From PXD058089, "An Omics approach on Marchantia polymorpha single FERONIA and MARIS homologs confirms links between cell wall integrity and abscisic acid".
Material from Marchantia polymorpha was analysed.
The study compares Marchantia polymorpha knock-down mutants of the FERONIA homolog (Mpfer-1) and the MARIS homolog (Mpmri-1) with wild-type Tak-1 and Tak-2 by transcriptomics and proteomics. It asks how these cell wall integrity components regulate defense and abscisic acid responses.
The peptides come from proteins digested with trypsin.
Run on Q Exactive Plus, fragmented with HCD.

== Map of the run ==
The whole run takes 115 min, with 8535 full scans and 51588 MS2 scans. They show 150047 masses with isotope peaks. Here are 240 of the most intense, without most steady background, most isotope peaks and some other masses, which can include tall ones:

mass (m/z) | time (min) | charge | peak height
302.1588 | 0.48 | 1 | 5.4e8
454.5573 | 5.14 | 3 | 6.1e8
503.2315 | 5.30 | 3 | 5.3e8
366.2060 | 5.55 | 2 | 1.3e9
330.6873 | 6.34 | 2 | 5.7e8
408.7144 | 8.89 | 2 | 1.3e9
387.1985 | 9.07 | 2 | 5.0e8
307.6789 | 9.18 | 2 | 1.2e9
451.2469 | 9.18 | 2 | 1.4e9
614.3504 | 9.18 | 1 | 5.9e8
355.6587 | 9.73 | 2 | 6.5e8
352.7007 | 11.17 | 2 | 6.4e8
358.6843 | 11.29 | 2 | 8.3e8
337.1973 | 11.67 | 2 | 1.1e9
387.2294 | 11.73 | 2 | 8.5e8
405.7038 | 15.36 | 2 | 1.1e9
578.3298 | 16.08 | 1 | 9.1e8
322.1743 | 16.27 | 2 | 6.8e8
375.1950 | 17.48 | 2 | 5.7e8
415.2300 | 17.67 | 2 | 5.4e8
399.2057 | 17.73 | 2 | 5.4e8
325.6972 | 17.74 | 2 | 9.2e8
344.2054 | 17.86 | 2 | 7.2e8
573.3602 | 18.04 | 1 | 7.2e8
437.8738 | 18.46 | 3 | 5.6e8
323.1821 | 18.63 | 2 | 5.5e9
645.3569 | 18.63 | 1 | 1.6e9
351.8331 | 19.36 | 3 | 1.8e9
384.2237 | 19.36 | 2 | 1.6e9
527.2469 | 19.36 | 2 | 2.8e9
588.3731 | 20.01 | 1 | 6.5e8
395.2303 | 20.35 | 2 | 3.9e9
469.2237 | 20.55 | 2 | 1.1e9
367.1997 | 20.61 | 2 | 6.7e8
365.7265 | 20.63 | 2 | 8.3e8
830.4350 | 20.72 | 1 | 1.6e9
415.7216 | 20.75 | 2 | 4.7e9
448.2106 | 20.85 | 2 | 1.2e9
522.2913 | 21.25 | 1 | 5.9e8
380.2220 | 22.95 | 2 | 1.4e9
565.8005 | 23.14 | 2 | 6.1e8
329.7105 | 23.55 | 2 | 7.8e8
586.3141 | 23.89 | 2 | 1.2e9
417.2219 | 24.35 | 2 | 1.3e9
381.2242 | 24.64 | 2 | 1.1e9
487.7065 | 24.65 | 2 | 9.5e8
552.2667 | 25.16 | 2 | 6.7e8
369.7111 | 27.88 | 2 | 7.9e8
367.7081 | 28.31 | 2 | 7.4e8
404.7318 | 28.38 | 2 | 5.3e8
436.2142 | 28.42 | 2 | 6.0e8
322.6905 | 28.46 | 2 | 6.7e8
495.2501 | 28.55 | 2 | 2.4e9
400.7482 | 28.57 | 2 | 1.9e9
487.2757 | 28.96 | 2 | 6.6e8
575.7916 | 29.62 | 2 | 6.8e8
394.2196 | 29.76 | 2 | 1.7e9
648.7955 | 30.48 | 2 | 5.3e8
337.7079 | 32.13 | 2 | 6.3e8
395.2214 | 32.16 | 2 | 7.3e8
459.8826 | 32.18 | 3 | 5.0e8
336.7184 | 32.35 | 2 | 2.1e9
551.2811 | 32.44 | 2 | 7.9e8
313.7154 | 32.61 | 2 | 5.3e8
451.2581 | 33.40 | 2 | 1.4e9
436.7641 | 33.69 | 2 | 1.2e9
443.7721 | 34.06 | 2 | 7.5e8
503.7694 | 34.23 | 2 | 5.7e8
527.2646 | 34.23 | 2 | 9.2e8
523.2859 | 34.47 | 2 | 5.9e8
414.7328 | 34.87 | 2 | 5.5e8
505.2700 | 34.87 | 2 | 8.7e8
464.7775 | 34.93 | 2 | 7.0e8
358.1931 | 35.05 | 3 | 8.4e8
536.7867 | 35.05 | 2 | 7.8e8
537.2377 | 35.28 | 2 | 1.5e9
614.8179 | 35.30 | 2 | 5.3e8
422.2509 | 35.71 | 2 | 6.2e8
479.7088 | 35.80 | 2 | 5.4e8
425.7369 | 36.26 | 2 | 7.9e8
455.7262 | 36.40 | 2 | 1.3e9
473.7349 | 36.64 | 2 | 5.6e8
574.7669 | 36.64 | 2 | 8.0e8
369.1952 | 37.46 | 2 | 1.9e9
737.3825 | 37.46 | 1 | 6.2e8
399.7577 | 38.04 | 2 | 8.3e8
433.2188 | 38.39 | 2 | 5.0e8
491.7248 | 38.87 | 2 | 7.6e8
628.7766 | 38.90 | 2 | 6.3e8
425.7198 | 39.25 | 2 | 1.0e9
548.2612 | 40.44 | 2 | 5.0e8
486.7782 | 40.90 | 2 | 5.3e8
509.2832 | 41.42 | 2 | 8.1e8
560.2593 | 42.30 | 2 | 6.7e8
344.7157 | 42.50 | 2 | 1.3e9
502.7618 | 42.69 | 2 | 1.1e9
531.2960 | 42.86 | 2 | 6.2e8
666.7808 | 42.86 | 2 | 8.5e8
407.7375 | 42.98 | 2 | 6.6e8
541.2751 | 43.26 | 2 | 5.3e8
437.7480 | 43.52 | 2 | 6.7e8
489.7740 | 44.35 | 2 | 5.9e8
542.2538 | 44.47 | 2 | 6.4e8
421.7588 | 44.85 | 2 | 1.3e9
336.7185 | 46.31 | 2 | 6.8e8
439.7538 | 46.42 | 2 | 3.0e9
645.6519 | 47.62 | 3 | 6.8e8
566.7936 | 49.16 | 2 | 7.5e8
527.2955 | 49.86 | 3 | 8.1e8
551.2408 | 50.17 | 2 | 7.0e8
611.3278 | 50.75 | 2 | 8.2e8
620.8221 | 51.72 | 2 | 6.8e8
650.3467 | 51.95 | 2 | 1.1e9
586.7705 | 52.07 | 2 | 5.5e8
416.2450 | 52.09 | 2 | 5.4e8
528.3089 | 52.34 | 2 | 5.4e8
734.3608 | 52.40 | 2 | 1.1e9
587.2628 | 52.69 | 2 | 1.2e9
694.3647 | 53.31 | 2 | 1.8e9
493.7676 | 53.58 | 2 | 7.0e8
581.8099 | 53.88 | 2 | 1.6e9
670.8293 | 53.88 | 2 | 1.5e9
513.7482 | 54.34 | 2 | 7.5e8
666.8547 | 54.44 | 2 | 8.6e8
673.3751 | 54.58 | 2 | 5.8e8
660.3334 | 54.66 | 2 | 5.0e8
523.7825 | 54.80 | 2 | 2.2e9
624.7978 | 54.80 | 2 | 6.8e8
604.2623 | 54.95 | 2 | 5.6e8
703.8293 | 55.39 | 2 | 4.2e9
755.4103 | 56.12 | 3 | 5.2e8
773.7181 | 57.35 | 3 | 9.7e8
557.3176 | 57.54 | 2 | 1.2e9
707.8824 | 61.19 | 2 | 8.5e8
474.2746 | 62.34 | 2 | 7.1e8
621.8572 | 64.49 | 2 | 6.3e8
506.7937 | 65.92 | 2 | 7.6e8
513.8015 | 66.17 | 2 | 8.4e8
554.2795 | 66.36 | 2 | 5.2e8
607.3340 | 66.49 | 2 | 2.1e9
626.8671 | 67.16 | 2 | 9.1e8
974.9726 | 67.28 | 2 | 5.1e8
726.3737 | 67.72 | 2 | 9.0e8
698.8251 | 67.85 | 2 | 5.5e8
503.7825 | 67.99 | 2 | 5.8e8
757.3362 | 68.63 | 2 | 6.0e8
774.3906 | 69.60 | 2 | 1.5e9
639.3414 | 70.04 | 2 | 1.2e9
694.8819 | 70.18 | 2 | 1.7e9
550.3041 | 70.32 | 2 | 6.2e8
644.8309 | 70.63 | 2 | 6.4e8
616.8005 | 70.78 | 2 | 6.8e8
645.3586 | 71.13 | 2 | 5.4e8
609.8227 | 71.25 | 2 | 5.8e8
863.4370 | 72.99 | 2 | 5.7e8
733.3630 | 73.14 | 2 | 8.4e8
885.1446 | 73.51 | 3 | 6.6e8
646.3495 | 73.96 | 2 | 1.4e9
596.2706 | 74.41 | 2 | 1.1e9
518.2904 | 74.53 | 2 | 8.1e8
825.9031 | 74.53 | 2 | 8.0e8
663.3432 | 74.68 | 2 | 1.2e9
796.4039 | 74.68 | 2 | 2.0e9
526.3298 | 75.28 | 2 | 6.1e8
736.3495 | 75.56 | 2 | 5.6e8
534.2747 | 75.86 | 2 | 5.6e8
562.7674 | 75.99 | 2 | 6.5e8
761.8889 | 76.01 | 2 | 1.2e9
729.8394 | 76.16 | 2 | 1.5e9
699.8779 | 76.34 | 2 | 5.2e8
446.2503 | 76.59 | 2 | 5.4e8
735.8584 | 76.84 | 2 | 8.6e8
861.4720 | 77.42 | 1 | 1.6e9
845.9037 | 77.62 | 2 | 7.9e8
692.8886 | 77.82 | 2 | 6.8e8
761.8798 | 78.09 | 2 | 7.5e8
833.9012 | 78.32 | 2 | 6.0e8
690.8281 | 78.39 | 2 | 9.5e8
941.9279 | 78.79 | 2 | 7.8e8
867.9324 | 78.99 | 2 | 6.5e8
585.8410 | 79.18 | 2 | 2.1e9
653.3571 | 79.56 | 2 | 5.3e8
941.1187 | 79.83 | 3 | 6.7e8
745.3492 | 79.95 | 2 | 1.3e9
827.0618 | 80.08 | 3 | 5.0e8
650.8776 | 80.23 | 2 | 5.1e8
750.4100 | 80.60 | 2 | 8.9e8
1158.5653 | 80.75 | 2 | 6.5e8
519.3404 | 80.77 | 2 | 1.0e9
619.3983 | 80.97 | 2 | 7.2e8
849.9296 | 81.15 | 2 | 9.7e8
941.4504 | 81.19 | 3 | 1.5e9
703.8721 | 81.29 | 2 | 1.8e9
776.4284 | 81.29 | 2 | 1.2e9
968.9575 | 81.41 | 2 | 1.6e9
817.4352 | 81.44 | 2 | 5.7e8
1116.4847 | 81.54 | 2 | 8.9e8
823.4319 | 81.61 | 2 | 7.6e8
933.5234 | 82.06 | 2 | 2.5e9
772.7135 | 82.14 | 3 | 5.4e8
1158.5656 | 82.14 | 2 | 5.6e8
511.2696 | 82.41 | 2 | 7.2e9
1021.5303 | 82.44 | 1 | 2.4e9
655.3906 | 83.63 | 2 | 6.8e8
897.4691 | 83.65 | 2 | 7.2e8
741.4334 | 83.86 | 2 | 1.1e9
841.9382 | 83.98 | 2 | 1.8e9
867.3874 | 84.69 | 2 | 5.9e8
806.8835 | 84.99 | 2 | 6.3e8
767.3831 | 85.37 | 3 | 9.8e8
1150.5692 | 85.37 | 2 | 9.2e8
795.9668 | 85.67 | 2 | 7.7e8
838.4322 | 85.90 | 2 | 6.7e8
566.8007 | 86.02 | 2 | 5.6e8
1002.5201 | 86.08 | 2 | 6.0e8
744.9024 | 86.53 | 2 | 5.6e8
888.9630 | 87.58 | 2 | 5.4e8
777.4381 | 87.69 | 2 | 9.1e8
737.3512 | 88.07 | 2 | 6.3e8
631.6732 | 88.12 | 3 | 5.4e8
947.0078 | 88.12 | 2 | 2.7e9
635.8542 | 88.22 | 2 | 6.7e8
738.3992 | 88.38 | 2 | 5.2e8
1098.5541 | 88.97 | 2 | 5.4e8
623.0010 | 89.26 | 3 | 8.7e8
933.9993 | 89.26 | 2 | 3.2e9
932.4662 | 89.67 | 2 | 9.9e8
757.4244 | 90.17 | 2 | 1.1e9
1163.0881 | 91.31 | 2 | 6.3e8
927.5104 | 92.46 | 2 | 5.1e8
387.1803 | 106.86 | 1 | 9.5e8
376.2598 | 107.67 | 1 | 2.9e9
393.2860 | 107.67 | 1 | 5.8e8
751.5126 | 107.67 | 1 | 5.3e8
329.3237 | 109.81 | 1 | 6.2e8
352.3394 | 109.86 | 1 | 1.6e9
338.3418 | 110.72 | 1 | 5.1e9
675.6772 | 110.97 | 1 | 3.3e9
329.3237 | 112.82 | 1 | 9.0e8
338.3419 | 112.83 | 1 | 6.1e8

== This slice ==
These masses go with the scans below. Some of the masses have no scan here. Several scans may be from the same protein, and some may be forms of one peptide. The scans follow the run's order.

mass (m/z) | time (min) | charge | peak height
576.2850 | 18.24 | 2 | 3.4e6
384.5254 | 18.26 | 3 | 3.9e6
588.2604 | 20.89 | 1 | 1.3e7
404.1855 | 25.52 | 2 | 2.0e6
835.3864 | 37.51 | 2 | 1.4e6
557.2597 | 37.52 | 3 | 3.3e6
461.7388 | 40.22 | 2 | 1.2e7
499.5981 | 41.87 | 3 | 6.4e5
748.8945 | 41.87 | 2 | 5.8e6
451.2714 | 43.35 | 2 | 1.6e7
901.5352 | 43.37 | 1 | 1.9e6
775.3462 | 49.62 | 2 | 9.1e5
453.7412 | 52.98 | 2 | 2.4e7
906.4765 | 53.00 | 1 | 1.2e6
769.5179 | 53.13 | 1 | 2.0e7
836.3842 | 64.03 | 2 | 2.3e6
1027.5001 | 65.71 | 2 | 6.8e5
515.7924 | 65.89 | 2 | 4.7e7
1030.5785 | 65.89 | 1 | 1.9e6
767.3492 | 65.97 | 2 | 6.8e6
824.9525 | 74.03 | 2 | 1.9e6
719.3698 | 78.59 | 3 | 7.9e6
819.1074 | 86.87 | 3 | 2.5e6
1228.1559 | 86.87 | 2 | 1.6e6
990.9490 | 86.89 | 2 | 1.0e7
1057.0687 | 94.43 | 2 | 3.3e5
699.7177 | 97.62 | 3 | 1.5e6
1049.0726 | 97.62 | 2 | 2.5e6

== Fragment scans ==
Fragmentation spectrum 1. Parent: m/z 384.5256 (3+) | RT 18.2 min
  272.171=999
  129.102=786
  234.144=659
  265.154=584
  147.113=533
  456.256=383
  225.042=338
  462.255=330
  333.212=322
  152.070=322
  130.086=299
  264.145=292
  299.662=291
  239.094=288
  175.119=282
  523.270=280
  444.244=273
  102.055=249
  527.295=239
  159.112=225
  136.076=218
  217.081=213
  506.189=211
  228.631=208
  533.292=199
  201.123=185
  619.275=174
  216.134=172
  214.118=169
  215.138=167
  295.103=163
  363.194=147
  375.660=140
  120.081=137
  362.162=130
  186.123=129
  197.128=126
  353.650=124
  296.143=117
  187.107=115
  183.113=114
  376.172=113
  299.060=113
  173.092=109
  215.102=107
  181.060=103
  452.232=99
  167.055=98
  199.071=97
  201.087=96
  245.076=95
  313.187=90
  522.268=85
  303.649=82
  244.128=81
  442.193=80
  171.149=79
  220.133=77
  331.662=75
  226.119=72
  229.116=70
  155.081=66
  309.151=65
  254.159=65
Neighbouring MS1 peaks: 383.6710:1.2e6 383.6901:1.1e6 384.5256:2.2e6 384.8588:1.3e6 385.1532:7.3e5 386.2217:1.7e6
ID: M[+15.9949]DKDLAEVSK
Est. probability: 0.99
Ion assignments:
m/z 102.055: imm(E)
m/z 129.102: y1-H2O
m/z 130.086: y1-NH3
m/z 147.113: y1
m/z 199.071: b2-CH4SO
m/z 216.134: y2-H2O
m/z 234.144: y2
m/z 333.212: y3
m/z 363.194: p-CH4SO+++
m/z 442.193: b4-CH4SO
m/z 444.244: y4-H2O
m/z 462.255: y4
m/z 506.189: b4
m/z 533.292: y5
m/z 619.275: b5

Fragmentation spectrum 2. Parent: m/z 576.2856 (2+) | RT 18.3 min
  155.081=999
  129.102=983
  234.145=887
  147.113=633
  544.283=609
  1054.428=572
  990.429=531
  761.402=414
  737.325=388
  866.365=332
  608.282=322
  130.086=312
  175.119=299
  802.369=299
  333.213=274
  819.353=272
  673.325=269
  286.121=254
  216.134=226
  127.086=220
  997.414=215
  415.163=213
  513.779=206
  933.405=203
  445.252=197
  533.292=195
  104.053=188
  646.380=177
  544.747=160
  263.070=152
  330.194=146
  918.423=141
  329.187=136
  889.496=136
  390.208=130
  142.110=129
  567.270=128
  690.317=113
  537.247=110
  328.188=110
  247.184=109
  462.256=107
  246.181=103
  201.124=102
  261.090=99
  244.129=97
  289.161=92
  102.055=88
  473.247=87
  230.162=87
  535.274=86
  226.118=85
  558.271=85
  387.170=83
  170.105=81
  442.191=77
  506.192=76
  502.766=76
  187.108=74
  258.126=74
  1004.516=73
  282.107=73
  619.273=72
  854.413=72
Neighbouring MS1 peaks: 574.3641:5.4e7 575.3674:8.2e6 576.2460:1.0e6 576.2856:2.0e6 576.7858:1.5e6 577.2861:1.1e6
The same neutral mass as scan 1, at another charge and at about the same time. The peaks in common include scan 1's b4, b5, y1, y2, y3, y4 and y5.
ID: M[+15.9949]DKDLAEVSK
Est. probability: 0.99
Ion assignments:
m/z 102.055: imm(E)
m/z 104.053: imm(M)
m/z 129.102: y1-H2O
m/z 130.086: y1-NH3
m/z 147.113: y1
m/z 216.134: y2-H2O
m/z 234.145: y2
m/z 263.070: b2
m/z 333.213: y3
m/z 442.191: b4-CH4SO
m/z 445.252: y8++
m/z 462.256: y4
m/z 502.766: y9++
m/z 506.192: b4
m/z 533.292: y5
m/z 544.283: p-CH4SO++
m/z 619.273: b5
m/z 646.380: y6
m/z 690.317: b6
m/z 761.402: y7
m/z 819.353: b7
m/z 889.496: y8
m/z 918.423: b8
m/z 1004.516: y9

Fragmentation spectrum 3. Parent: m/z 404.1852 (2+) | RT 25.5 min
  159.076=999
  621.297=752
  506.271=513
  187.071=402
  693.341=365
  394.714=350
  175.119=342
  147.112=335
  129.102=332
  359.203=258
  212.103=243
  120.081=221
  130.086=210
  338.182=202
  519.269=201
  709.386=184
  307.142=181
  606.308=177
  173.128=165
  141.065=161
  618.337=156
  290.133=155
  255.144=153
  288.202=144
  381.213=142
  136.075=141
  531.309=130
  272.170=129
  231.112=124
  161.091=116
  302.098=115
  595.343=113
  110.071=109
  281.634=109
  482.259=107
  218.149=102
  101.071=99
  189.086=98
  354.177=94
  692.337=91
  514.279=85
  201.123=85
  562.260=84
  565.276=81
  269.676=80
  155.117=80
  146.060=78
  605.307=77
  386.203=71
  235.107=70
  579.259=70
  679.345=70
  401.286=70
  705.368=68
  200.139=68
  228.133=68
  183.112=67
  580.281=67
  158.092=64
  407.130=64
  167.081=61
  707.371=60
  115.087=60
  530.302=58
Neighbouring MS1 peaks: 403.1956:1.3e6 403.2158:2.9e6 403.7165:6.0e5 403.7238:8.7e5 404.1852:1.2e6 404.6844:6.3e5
ID: DADFSPR
Est. probability: 0.99
Ion assignments:
m/z 120.081: imm(F)
m/z 158.092: y1-NH3
m/z 159.076: a2
m/z 175.119: y1
m/z 187.071: b2
m/z 255.144: y2-NH3
m/z 272.170: y2
m/z 302.098: b3
m/z 359.203: y3
m/z 506.271: y4
m/z 621.297: y5
m/z 692.337: y6

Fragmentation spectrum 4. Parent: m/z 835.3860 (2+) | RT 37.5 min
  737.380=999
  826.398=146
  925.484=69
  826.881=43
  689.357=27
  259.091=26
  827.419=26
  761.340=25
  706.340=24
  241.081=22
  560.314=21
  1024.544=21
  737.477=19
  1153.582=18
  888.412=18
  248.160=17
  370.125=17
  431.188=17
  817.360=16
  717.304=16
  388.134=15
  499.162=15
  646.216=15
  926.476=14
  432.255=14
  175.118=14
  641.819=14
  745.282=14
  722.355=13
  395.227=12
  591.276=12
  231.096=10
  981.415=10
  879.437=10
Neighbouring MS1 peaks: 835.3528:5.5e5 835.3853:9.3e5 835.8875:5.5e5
ID: EEEEEVVHEQGISR
Est. probability: 0.99
Ion assignments:
m/z 175.118: y1
m/z 231.096: a2
m/z 241.081: b2-H2O
m/z 259.091: b2
m/z 370.125: b3-H2O
m/z 388.134: b3
m/z 432.255: y4
m/z 499.162: b4-H2O
m/z 560.314: y5
m/z 641.819: y11++
m/z 646.216: b5
m/z 689.357: y6
m/z 706.340: y12++
m/z 745.282: b6
m/z 826.881: p-NH3++
m/z 925.484: y8
m/z 981.415: b8
m/z 1024.544: y9
m/z 1153.582: y10

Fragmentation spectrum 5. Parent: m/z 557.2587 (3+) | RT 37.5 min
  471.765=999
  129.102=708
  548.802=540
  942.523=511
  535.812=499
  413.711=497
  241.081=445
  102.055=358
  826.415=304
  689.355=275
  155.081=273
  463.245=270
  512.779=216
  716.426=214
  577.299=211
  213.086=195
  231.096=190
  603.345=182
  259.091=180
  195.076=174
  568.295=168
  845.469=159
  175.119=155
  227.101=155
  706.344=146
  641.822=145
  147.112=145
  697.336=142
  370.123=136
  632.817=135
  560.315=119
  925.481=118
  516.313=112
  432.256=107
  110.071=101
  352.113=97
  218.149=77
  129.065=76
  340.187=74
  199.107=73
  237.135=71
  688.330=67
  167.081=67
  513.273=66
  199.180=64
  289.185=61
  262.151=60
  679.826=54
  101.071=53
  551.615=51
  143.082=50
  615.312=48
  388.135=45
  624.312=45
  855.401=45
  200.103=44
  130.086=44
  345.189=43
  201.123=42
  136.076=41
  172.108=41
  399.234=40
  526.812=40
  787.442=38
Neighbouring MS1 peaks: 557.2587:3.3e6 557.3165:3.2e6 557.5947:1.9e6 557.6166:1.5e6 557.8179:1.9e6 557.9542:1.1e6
Same neutral mass as scan 4, in a different charge state and at about the same time. The peaks in common include that scan's b3, y1, y4, y5, y6, y8, y11++ and y12++.
ID: EEEEEVVHEQGISR
Est. probability: 0.99
Ion assignments:
m/z 101.071: imm(Q)
m/z 102.055: a1
m/z 110.071: imm(H)
m/z 175.119: y1
m/z 201.123: internal IS
m/z 231.096: a2
m/z 237.135: internal VH
m/z 241.081: b2-H2O
m/z 259.091: b2
m/z 262.151: y2
m/z 370.123: b3-H2O
m/z 388.135: b3
m/z 413.711: y7++
m/z 432.256: y4
m/z 463.245: y8++
m/z 512.779: y9++
m/z 560.315: y5
m/z 568.295: y10-H2O++
m/z 577.299: y10++
m/z 632.817: y11-H2O++
m/z 641.822: y11++
m/z 689.355: y6
m/z 697.336: y12-H2O++
m/z 706.344: y12++
m/z 826.415: y7
m/z 925.481: y8

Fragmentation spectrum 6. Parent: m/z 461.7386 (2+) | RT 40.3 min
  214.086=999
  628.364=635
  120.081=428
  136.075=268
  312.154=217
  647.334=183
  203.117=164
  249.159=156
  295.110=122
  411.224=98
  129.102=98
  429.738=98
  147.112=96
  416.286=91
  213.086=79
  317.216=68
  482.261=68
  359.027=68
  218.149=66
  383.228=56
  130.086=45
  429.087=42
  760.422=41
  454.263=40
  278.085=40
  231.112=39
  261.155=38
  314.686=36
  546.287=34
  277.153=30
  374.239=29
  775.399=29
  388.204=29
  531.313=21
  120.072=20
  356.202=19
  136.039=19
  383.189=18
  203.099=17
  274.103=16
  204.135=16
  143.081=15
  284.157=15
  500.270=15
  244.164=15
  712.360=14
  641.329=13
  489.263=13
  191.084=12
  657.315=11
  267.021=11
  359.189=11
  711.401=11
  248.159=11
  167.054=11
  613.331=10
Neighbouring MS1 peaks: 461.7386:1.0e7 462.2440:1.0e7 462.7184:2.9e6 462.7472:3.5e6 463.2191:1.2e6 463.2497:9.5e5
ID: FM[+15.9949]PDVVAK
Est. probability: 0.99
Ion assignments:
m/z 120.081: imm(F)
m/z 129.102: y1-H2O
m/z 130.086: y1-NH3
m/z 147.112: y1
m/z 218.149: y2
m/z 231.112: b2-CH4SO
m/z 295.110: b2
m/z 312.154: internal PDV
m/z 314.686: y6++
m/z 317.216: y3
m/z 356.202: y7-CH4SO++
m/z 388.204: y7++
m/z 411.224: internal PDVV
m/z 416.286: y4
m/z 429.738: p-CH4SO++
m/z 482.261: internal PDVVA
m/z 531.313: y5
m/z 628.364: y6
m/z 641.329: b6-CH4SO
m/z 711.401: y7-CH4SO
m/z 712.360: b7-CH4SO
m/z 775.399: y7

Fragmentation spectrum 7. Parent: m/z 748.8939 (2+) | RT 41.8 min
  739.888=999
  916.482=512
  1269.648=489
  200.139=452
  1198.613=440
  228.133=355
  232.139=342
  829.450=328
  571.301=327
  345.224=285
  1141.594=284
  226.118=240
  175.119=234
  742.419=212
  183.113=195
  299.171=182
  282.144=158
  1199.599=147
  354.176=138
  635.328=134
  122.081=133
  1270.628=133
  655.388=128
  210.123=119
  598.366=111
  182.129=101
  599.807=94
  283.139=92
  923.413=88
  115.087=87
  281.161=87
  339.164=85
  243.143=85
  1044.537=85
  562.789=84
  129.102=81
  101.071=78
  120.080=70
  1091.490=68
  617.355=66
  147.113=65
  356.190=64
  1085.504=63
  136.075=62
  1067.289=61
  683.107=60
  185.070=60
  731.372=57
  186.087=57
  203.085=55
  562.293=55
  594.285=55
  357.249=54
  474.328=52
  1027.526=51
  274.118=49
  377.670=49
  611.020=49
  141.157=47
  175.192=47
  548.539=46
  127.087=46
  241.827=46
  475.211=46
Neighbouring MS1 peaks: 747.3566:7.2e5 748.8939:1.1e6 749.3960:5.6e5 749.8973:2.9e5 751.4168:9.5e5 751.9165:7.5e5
ID: QVAGPQSSSGPGVIGR
Est. probability: 0.99
Ion assignments:
m/z 101.071: a1
m/z 175.119: y1
m/z 200.139: a2
m/z 210.123: b2-H2O
m/z 226.118: internal PQ
m/z 228.133: b2
m/z 232.139: y2
m/z 281.161: b3-H2O
m/z 282.144: b3-NH3
m/z 283.139: internal GPQ
m/z 299.171: b3
m/z 339.164: b4-NH3
m/z 345.224: y3
m/z 354.176: internal AGPQ
m/z 356.190: b4
m/z 562.293: y12-H2O++
m/z 562.789: y12-NH3++
m/z 571.301: y12++
m/z 598.366: y6
m/z 599.807: y13++
m/z 635.328: y14++
m/z 655.388: y7
m/z 739.888: p-H2O++
m/z 742.419: y8
m/z 829.450: y9
m/z 916.482: y10
m/z 1044.537: y11
m/z 1141.594: y12
m/z 1198.613: y13
m/z 1269.648: y14

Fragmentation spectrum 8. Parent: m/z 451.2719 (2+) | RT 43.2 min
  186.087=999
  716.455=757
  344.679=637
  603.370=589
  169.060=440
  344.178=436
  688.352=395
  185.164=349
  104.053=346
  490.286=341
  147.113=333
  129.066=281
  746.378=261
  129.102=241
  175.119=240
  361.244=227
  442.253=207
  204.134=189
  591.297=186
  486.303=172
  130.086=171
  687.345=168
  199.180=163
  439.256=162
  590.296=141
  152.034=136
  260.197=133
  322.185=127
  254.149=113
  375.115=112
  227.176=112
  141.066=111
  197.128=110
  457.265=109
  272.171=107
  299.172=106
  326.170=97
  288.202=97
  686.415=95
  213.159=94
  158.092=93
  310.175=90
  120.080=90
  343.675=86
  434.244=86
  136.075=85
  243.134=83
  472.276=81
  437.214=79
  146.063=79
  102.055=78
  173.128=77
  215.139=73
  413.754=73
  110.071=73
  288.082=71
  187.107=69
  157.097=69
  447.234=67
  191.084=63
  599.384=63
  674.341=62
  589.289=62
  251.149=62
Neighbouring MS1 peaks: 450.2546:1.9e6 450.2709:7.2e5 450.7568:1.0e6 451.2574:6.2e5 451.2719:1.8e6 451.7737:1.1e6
ID: GQIIETIK
Est. probability: 0.99
Ion assignments:
m/z 102.055: imm(E)
m/z 129.102: y1-H2O
m/z 130.086: y1-NH3
m/z 147.113: y1
m/z 158.092: a2
m/z 169.060: b2-NH3
m/z 186.087: b2
m/z 260.197: y2
m/z 299.172: b3
m/z 326.170: internal IET-H2O
m/z 344.178: internal IET
m/z 361.244: y3
m/z 413.754: y7-H2O++
m/z 457.265: internal IIET
m/z 472.276: y4-H2O
m/z 490.286: y4
m/z 603.370: y5
m/z 716.455: y6

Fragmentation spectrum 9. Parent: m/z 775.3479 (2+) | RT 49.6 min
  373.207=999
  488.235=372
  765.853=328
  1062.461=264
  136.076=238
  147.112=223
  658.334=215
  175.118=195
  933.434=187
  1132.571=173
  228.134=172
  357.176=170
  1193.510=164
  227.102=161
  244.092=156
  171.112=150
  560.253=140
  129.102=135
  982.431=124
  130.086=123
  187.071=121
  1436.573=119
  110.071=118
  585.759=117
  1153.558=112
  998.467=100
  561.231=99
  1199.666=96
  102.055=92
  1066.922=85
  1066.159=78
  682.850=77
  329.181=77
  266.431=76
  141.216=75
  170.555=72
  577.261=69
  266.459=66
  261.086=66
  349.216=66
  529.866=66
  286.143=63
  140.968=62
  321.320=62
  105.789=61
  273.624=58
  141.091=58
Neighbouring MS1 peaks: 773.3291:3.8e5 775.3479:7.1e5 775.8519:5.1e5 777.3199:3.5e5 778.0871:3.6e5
ID: LGGEMEM[+15.9949]QGIDPEK
Est. probability: 0.99
Ion assignments:
m/z 102.055: imm(E)
m/z 129.102: y1-H2O
m/z 130.086: y1-NH3
m/z 147.112: y1
m/z 171.112: b2
m/z 187.071: internal GE
m/z 227.102: internal PE
m/z 228.134: b3
m/z 244.092: internal GGE
m/z 329.181: a4
m/z 357.176: b4
m/z 373.207: y3
m/z 488.235: y4
m/z 658.334: y6
m/z 933.434: y8
m/z 1062.461: b10
m/z 1193.510: y10

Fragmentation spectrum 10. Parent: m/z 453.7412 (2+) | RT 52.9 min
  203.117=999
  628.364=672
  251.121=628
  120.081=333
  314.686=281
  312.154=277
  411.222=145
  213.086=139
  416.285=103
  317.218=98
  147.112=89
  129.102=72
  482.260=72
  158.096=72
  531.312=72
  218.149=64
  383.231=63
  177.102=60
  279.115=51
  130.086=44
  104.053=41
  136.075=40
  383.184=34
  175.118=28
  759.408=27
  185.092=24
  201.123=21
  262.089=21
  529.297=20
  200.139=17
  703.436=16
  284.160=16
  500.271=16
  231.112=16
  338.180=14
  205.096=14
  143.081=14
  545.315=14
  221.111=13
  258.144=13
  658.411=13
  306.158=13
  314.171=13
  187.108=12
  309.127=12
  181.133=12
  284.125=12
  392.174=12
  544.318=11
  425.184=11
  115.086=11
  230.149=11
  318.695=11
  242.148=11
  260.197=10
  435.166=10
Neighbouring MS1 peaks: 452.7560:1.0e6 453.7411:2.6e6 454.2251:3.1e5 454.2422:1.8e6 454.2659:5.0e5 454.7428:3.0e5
Compared with scan 6, this peptide measures about 15.99 Da lighter. The peaks in common include scan 6's y1, y2, y3, y4, y5, y6 and y6++. Moved by the same mass: scan 6's b2 to 279.115, y7 to 759.408.
ID: FMPDVVAK
Est. probability: 0.99
Ion assignments:
m/z 104.053: imm(M)
m/z 120.081: imm(F)
m/z 129.102: y1-H2O
m/z 130.086: y1-NH3
m/z 147.112: y1
m/z 185.092: internal PD-CO
m/z 200.139: y2-H2O
m/z 201.123: y2-NH3
m/z 213.086: internal PD
m/z 218.149: y2
m/z 251.121: a2
m/z 279.115: b2
m/z 312.154: internal PDV
m/z 314.171: internal DVV
m/z 314.686: y6++
m/z 317.218: y3
m/z 411.222: internal PDVV
m/z 416.285: y4
m/z 482.260: internal PDVVA
m/z 531.312: y5
m/z 628.364: y6
m/z 759.408: y7

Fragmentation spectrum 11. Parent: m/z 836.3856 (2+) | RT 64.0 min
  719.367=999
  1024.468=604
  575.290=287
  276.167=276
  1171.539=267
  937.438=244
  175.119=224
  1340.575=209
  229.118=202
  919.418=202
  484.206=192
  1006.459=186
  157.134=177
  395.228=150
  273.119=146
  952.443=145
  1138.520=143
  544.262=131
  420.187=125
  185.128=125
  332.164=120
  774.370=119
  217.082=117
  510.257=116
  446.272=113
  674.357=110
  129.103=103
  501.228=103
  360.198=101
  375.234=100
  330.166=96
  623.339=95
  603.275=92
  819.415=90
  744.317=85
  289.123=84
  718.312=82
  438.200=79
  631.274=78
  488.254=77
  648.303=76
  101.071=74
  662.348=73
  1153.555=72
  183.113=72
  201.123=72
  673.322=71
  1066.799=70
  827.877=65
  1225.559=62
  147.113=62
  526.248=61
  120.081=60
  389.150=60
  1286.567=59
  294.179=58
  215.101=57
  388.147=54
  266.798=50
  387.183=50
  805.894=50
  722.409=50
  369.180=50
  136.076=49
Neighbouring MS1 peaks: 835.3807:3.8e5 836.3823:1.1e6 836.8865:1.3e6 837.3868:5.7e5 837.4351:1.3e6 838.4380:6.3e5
ID: no reliable match

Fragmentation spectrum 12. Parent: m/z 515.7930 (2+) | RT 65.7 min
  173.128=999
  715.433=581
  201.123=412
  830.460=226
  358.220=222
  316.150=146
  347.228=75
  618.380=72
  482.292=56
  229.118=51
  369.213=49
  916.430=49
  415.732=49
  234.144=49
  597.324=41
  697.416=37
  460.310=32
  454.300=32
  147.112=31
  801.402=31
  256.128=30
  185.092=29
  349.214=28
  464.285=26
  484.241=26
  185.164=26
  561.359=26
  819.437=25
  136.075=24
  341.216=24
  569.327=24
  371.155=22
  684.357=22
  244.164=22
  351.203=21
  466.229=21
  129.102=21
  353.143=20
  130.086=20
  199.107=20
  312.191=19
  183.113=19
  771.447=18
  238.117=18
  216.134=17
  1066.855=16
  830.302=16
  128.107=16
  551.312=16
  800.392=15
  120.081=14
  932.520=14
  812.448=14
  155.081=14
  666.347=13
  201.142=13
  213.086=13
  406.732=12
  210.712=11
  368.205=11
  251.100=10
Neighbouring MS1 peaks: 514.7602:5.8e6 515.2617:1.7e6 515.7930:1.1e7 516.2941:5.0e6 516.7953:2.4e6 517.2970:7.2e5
ID: SLDPGTILSK
Est. probability: 0.99
Ion assignments:
m/z 129.102: y1-H2O
m/z 130.086: y1-NH3
m/z 147.112: y1
m/z 155.081: internal PG
m/z 173.128: a2
m/z 183.113: b2-H2O
m/z 185.092: internal DP-CO
m/z 201.123: b2
m/z 213.086: internal DP
m/z 216.134: y2-H2O
m/z 229.118: internal LD
m/z 234.144: y2
m/z 238.117: internal PGT-H2O
m/z 256.128: internal PGT
m/z 316.150: b3
m/z 347.228: y3
m/z 349.214: y7-H2O++
m/z 358.220: y7++
m/z 369.213: internal PGTI
m/z 371.155: internal DPGT
m/z 406.732: y8-H2O++
m/z 415.732: y8++
m/z 460.310: y4
m/z 482.292: internal PGTIL
m/z 561.359: y5
m/z 569.327: internal PGTILS
m/z 618.380: y6
m/z 666.347: b7-H2O
m/z 684.357: b7
m/z 697.416: y7-H2O
m/z 715.433: y7
m/z 812.448: y8-H2O
m/z 830.460: y8

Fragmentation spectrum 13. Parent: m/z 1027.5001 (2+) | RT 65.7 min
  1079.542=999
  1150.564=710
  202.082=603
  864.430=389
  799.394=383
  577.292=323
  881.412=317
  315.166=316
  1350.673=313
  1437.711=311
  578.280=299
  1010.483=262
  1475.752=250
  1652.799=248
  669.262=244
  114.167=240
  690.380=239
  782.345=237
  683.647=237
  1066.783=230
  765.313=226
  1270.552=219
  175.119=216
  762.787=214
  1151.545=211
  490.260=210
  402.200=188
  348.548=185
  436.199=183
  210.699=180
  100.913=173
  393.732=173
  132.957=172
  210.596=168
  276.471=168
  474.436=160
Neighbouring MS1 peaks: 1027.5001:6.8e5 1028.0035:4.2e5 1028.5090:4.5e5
ID: SNLSSQSSLASQSSISSLDR
Est. probability: 0.99
Ion assignments:
m/z 175.119: y1
m/z 202.082: b2
m/z 315.166: b3
m/z 402.200: b4
m/z 490.260: y4
m/z 577.292: y5
m/z 690.380: y6
m/z 864.430: y8
m/z 1079.542: y10
m/z 1150.564: y11
m/z 1350.673: y13
m/z 1437.711: y14
m/z 1652.799: y16

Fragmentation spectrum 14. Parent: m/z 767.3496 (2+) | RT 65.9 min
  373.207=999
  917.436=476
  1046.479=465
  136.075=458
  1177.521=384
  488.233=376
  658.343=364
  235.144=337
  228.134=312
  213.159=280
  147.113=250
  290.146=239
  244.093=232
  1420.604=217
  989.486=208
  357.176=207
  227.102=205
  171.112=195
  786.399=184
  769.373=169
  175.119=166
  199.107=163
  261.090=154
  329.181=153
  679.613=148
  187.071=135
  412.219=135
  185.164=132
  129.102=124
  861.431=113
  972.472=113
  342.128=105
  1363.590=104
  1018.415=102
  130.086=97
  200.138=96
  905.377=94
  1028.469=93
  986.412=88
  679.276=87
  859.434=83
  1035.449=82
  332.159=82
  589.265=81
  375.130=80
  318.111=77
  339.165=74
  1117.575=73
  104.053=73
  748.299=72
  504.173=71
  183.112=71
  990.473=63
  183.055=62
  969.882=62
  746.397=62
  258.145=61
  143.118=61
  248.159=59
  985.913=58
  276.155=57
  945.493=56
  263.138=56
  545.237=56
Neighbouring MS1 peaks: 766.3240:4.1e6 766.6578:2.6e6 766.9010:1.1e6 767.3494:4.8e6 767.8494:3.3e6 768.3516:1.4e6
Relative to scan 9, this peptide measures about 16.00 Da lighter. The peaks in common include scan 9's b2, b3, b4, y1, y3, y4 and y6. Moved by the same mass: that scan's y8 to 917.436, y10 to 1177.521.
ID: LGGEMEMQGIDPEK
Est. probability: 0.99
Ion assignments:
m/z 104.053: imm(M)
m/z 129.102: y1-H2O
m/z 130.086: y1-NH3
m/z 143.118: a2
m/z 147.113: y1
m/z 171.112: b2
m/z 187.071: internal GE
m/z 199.107: internal PE-CO
m/z 200.138: a3
m/z 227.102: internal PE
m/z 228.134: b3
m/z 244.093: internal GGE
m/z 258.145: y2-H2O
m/z 261.090: internal EM
m/z 276.155: y2
m/z 318.111: internal GEM
m/z 329.181: a4
m/z 339.165: b4-H2O
m/z 342.128: internal DPE
m/z 357.176: b4
m/z 373.207: y3
m/z 375.130: internal GGEM
m/z 488.233: y4
m/z 589.265: y10++
m/z 658.343: y6
m/z 748.299: b7
m/z 769.373: y7-NH3
m/z 786.399: y7
m/z 917.436: y8
m/z 1177.521: y10
m/z 1363.590: y12
m/z 1420.604: y13

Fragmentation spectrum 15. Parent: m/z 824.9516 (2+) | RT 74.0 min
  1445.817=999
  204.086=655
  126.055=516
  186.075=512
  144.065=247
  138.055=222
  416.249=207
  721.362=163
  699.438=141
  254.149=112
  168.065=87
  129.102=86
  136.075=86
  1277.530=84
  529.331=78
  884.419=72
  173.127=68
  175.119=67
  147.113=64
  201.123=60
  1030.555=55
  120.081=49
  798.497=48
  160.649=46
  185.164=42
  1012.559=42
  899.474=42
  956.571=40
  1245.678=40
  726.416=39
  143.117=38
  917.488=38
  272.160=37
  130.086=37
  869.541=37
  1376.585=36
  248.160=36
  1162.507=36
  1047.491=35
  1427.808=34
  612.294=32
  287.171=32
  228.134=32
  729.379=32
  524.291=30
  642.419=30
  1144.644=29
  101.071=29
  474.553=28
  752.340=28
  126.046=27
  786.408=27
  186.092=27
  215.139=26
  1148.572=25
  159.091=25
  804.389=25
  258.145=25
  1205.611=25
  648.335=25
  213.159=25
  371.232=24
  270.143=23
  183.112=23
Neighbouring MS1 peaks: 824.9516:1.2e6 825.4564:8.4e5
ID: SLTSTSAVGLLPATK, carrying O-linked sugar of composition HexNAc1 (+203.079 Da) at an undetermined site
Est. probability: 0.90
Ion assignments:
m/z 129.102: y1-H2O
m/z 130.086: y1-NH3
m/z 138.055: HexNAc fragment oxonium
m/z 144.065: HexNAc fragment oxonium
m/z 147.113: y1
m/z 168.065: HexNAc-2H2O oxonium
m/z 173.127: a2
m/z 183.112: b2-H2O
m/z 186.075: HexNAc-H2O oxonium
m/z 201.123: b2
m/z 204.086: HexNAc oxonium
m/z 215.139: internal LT
m/z 228.134: internal AVG
m/z 248.160: y2
m/z 258.145: internal SAV
m/z 270.143: internal PAT
m/z 416.249: y4
m/z 529.331: y5
m/z 642.419: y6
m/z 699.438: y7
m/z 729.379: b8-H2O
m/z 798.497: y8
m/z 869.541: y9
m/z 899.474: b10-H2O
m/z 917.488: b10
m/z 956.571: y10
m/z 1012.559: b11-H2O
m/z 1144.644: y12
m/z 1445.817: Y0

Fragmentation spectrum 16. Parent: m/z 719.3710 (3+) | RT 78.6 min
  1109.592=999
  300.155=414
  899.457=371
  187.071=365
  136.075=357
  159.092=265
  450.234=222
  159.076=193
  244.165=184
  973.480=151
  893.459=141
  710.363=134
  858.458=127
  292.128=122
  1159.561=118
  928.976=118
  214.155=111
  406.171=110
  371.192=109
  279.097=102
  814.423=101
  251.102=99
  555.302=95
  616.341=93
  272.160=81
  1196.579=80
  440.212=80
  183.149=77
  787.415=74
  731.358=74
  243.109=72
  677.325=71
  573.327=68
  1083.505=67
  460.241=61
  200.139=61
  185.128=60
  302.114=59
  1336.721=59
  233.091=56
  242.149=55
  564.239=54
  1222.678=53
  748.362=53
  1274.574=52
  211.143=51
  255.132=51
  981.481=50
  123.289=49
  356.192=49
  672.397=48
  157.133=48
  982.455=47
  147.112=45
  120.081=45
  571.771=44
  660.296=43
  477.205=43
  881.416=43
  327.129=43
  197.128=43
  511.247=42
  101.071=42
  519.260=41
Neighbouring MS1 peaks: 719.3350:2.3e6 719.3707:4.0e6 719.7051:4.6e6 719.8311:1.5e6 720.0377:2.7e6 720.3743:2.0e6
ID: DALASAYQNIPLPADSERPK
Est. probability: 0.99
Ion assignments:
m/z 101.071: imm(Q)
m/z 136.075: imm(Y)
m/z 147.112: y1
m/z 157.133: internal AL-CO
m/z 159.076: a2
m/z 183.149: internal IP-CO
m/z 185.128: internal AL
m/z 187.071: b2
m/z 211.143: internal IP
m/z 243.109: internal QN
m/z 244.165: y2
m/z 272.160: a3
m/z 292.128: internal YQ
m/z 300.155: b3
m/z 356.192: internal QNI
m/z 371.192: b4
m/z 406.171: internal YQN
m/z 440.212: b5-H2O
m/z 450.234: y8++
m/z 477.205: internal AYQN
m/z 511.247: b6-H2O
m/z 555.302: y10++
m/z 616.341: y5
m/z 814.423: y14++
m/z 893.459: y16++
m/z 899.457: y8
m/z 928.976: y17++
m/z 1109.592: y10
m/z 1222.678: y11
m/z 1336.721: y12

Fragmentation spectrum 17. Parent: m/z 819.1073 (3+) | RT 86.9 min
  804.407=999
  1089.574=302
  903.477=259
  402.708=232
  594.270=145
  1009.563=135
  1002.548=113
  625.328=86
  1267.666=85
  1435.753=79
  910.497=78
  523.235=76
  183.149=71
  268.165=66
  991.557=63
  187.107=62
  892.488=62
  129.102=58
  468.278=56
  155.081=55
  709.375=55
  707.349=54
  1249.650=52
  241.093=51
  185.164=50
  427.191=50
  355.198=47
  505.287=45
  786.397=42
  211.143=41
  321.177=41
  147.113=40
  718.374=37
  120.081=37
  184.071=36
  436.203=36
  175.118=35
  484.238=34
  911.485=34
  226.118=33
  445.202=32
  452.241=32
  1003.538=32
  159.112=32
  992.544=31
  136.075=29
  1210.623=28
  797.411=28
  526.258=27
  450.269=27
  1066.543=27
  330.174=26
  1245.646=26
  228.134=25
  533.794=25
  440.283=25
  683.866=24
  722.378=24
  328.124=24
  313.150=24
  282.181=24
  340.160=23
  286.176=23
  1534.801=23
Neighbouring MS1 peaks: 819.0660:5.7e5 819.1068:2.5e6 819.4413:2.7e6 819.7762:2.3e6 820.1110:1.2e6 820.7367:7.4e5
ID: GPLSLGGGTGLVGGSGVSVVPIASDSSK
Est. probability: 0.99
Ion assignments:
m/z 129.102: y1-H2O
m/z 147.113: y1
m/z 155.081: b2
m/z 159.112: internal VS-CO
m/z 183.149: internal PL-CO
m/z 187.107: internal VS
m/z 211.143: internal PL
m/z 228.134: internal LGG
m/z 268.165: b3
m/z 282.181: internal PIA
m/z 286.176: internal VSV
m/z 321.177: y3
m/z 355.198: b4
m/z 402.708: y8++
m/z 436.203: y4
m/z 440.283: a5
m/z 450.269: b5-H2O
m/z 452.241: y9++
m/z 468.278: b5
m/z 484.238: internal PIASD
m/z 523.235: y5
m/z 594.270: y6
m/z 707.349: y7
m/z 722.378: b9-H2O
m/z 786.397: y8-H2O
m/z 797.411: b10
m/z 804.407: y8
m/z 892.488: b11-H2O
m/z 903.477: y9
m/z 910.497: b11
m/z 991.557: b12-H2O
m/z 1002.548: y10
m/z 1009.563: b12
m/z 1089.574: y11
m/z 1210.623: b15
m/z 1249.650: b16-H2O
m/z 1267.666: b16
m/z 1435.753: b18-H2O
m/z 1534.801: b19-H2O

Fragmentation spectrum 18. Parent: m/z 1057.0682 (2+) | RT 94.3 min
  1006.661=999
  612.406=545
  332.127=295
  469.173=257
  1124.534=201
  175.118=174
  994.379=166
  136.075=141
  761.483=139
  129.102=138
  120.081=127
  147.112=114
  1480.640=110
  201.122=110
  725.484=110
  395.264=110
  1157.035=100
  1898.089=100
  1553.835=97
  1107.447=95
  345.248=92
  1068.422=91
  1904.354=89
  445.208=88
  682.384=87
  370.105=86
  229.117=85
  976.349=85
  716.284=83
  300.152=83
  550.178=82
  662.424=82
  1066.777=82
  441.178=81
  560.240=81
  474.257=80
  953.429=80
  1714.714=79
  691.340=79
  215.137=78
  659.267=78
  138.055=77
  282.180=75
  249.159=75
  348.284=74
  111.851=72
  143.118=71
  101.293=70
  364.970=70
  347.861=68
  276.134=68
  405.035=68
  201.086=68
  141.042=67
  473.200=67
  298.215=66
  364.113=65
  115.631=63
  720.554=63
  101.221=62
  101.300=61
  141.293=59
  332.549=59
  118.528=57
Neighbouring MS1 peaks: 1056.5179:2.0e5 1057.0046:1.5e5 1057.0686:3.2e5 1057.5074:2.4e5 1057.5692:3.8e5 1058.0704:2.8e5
ID: MEALDTM[+15.9949]DAIPAILPAVVVK
Est. probability: 0.90
Ion assignments:
m/z 129.102: y1-H2O
m/z 147.112: y1
m/z 282.180: internal AIP
m/z 300.152: internal ALD
m/z 332.127: b3
m/z 345.248: y3
m/z 364.113: internal DTM[+15.9949]
m/z 395.264: internal IPAI
m/z 445.208: b4
m/z 560.240: b5
m/z 612.406: y6
m/z 725.484: y7
m/z 994.379: b9
m/z 1006.661: y10

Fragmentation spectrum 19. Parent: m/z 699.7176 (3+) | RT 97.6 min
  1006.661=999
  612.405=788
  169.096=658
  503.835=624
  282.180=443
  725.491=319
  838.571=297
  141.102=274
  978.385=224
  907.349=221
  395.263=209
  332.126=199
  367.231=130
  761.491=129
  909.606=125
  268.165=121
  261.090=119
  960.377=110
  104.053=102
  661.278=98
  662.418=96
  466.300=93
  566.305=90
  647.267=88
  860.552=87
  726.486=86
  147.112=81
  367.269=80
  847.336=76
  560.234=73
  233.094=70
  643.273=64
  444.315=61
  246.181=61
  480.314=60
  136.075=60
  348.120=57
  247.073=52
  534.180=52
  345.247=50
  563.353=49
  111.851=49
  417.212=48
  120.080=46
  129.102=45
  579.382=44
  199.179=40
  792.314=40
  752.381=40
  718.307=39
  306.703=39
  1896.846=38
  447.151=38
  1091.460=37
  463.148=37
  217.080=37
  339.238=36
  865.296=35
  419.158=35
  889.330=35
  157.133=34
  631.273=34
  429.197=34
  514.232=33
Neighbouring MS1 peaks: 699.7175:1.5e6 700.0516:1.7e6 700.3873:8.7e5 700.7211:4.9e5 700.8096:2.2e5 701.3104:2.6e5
Compared with scan 18, this peptide measures about 15.99 Da lighter. Shared peaks include scan 18's b3, b5, y1, y3, y6, y7 and y10. Shifted by that mass: scan 18's b9 to 978.385.
ID: MEALDTMDAIPAILPAVVVK
Est. probability: 0.99
Ion assignments:
m/z 104.053: imm(M)
m/z 129.102: y1-H2O
m/z 141.102: internal PA-CO
m/z 147.112: y1
m/z 169.096: internal PA
m/z 217.080: internal DT
m/z 233.094: a2
m/z 246.181: y2
m/z 247.073: internal MD
m/z 261.090: b2
m/z 268.165: internal PAV
m/z 282.180: internal AIP
m/z 306.703: y6++
m/z 332.126: b3
m/z 345.247: y3
m/z 348.120: internal DTM
m/z 367.231: internal PAVV
m/z 395.263: internal IPAI
m/z 419.158: internal TMDA
m/z 429.197: internal EALD
m/z 444.315: y4
m/z 463.148: internal DTMD
m/z 466.300: internal PAVVV
m/z 503.835: y10++
m/z 560.234: b5
m/z 563.353: internal PAILPA
m/z 612.405: y6
m/z 643.273: b6-H2O
m/z 661.278: b6
m/z 725.491: y7
m/z 792.314: b7
m/z 838.571: y8
m/z 889.330: b8-H2O
m/z 907.349: b8
m/z 909.606: y9
m/z 960.377: b9-H2O
m/z 978.385: b9
m/z 1006.661: y10
m/z 1091.460: b10

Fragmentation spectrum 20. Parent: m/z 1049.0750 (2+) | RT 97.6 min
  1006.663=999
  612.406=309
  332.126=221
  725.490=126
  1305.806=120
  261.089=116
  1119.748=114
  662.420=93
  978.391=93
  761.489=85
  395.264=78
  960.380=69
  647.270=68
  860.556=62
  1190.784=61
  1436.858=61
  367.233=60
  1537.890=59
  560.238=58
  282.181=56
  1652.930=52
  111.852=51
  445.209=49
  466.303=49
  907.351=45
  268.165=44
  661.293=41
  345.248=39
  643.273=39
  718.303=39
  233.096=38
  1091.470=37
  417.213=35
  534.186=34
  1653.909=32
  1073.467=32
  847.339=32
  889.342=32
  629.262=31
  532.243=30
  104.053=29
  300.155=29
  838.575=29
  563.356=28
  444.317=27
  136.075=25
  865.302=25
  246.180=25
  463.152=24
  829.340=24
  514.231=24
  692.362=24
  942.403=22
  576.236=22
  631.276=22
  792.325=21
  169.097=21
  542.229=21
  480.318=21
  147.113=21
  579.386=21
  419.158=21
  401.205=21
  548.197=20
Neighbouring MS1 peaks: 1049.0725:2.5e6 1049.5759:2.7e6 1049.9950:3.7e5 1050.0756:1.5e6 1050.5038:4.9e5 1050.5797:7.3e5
Same neutral mass as scan 19, in a different charge state and at about the same time. The peaks in common include that scan's y1, y2, y3, y4, y6, y7, y8 and y10.
ID: MEALDTMDAIPAILPAVVVK
Est. probability: 0.99
Ion assignments:
m/z 104.053: imm(M)
m/z 147.113: y1
m/z 169.097: internal PA
m/z 233.096: a2
m/z 246.180: y2
m/z 261.089: b2
m/z 268.165: internal PAV
m/z 282.181: internal AIP
m/z 300.155: internal ALD
m/z 332.126: b3
m/z 345.248: y3
m/z 367.233: internal PAVV
m/z 395.264: internal IPAI
m/z 401.205: internal ALDT
m/z 417.213: a4
m/z 419.158: internal TMDA
m/z 444.317: y4
m/z 445.209: b4
m/z 466.303: internal PAVVV
m/z 532.243: a5
m/z 542.229: b5-H2O
m/z 560.238: b5
m/z 563.356: internal PAILPA
m/z 612.406: y6
m/z 643.273: b6-H2O
m/z 725.490: y7
m/z 792.325: b7
m/z 838.575: y8
m/z 889.342: b8-H2O
m/z 907.351: b8
m/z 960.380: b9-H2O
m/z 978.391: b9
m/z 1006.663: y10
m/z 1073.467: b10-H2O
m/z 1091.470: b10
m/z 1119.748: y11
m/z 1190.784: y12
m/z 1305.806: y13
m/z 1436.858: y14
m/z 1537.890: y15
m/z 1652.930: y16

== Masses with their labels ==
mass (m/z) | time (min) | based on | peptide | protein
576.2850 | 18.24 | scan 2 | M[+15.9949]DKDLAEVSK | t-SNARE coiled-coil homology domain-containing protein (A0AAF6BLX3)
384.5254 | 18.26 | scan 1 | M[+15.9949]DKDLAEVSK | t-SNARE coiled-coil homology domain-containing protein (A0AAF6BLX3)
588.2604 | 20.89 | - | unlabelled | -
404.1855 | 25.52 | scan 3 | DADFSPR | NOT2/NOT3/NOT5 C-terminal domain-containing protein (A0A176WQA9)
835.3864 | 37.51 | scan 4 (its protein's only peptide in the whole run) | EEEEEVVHEQGISR | C2H2-type domain-containing protein (A0A176VT56) (rests on one peptide)
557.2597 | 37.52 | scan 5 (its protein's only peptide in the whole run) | EEEEEVVHEQGISR | C2H2-type domain-containing protein (A0A176VT56) (rests on one peptide)
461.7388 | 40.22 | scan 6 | FM[+15.9949]PDVVAK | Rhodanese domain-containing protein (A0A176W8Y3)
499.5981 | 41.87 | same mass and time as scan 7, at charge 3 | QVAGPQSSSGPGVIGR | NOT2/NOT3/NOT5 C-terminal domain-containing protein (A0A176WQA9)
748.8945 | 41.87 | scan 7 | QVAGPQSSSGPGVIGR | NOT2/NOT3/NOT5 C-terminal domain-containing protein (A0A176WQA9)
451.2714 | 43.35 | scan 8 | GQIIETIK | t-SNARE coiled-coil homology domain-containing protein (A0AAF6BLX3)
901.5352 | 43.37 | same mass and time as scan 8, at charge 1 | GQIIETIK | t-SNARE coiled-coil homology domain-containing protein (A0AAF6BLX3)
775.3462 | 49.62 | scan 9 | LGGEMEM[+15.9949]QGIDPEK | t-SNARE coiled-coil homology domain-containing protein (A0AAF6BLX3)
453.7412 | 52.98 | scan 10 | FMPDVVAK | Rhodanese domain-containing protein (A0A176W8Y3)
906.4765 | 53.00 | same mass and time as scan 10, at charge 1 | FMPDVVAK | Rhodanese domain-containing protein (A0A176W8Y3)
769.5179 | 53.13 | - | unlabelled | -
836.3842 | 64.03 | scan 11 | unlabelled | -
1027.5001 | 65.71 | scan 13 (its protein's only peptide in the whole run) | SNLSSQSSLASQSSISSLDR | Zeta toxin domain-containing protein (A0AAF6B2B9) (rests on one peptide)
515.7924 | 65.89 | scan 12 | SLDPGTILSK | Rhodanese domain-containing protein (A0A176W8Y3)
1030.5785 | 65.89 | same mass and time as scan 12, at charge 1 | SLDPGTILSK | Rhodanese domain-containing protein (A0A176W8Y3)
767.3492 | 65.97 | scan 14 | LGGEMEMQGIDPEK | t-SNARE coiled-coil homology domain-containing protein (A0AAF6BLX3)
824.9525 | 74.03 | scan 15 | SLTSTSAVGLLPATK plus O-linked sugar of composition HexNAc1 (+203.079 Da), site not determined | NOT2/NOT3/NOT5 C-terminal domain-containing protein (A0A176WQA9)
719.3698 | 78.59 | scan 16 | DALASAYQNIPLPADSERPK | NOT2/NOT3/NOT5 C-terminal domain-containing protein (A0A176WQA9)
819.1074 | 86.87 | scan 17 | GPLSLGGGTGLVGGSGVSVVPIASDSSK | NOT2/NOT3/NOT5 C-terminal domain-containing protein (A0A176WQA9)
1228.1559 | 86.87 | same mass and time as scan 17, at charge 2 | GPLSLGGGTGLVGGSGVSVVPIASDSSK | NOT2/NOT3/NOT5 C-terminal domain-containing protein (A0A176WQA9)
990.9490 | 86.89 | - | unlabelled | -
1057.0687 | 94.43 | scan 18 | MEALDTM[+15.9949]DAIPAILPAVVVK | NOT2/NOT3/NOT5 C-terminal domain-containing protein (A0A176WQA9)
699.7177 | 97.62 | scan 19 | MEALDTMDAIPAILPAVVVK | NOT2/NOT3/NOT5 C-terminal domain-containing protein (A0A176WQA9)
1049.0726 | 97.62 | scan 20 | MEALDTMDAIPAILPAVVVK | NOT2/NOT3/NOT5 C-terminal domain-containing protein (A0A176WQA9)

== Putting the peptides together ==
- Scans 1, 2, 8, 9 and 14: 3 peptides of t-SNARE coiled-coil homology domain-containing protein (Mp_6g00050, A0AAF6BLX3). These scans cover residues 24-37, 86-95 and 203-210 of its 306 residues.
- Scans 3, 7, 15, 16, 17, 18, 19 and 20: 6 peptides of NOT2/NOT3/NOT5 C-terminal domain-containing protein (AXG93_1299s1050, A0A176WQA9). These scans cover residues 274-293, 367-381, 448-475, 748-770 and 800-819 of its 945 residues.
- Scans 6, 10 and 12: 2 peptides of Rhodanese domain-containing protein (AXG93_1433s1470, A0A176W8Y3). These scans cover residues 143-152 and 174-181 of its 299 residues.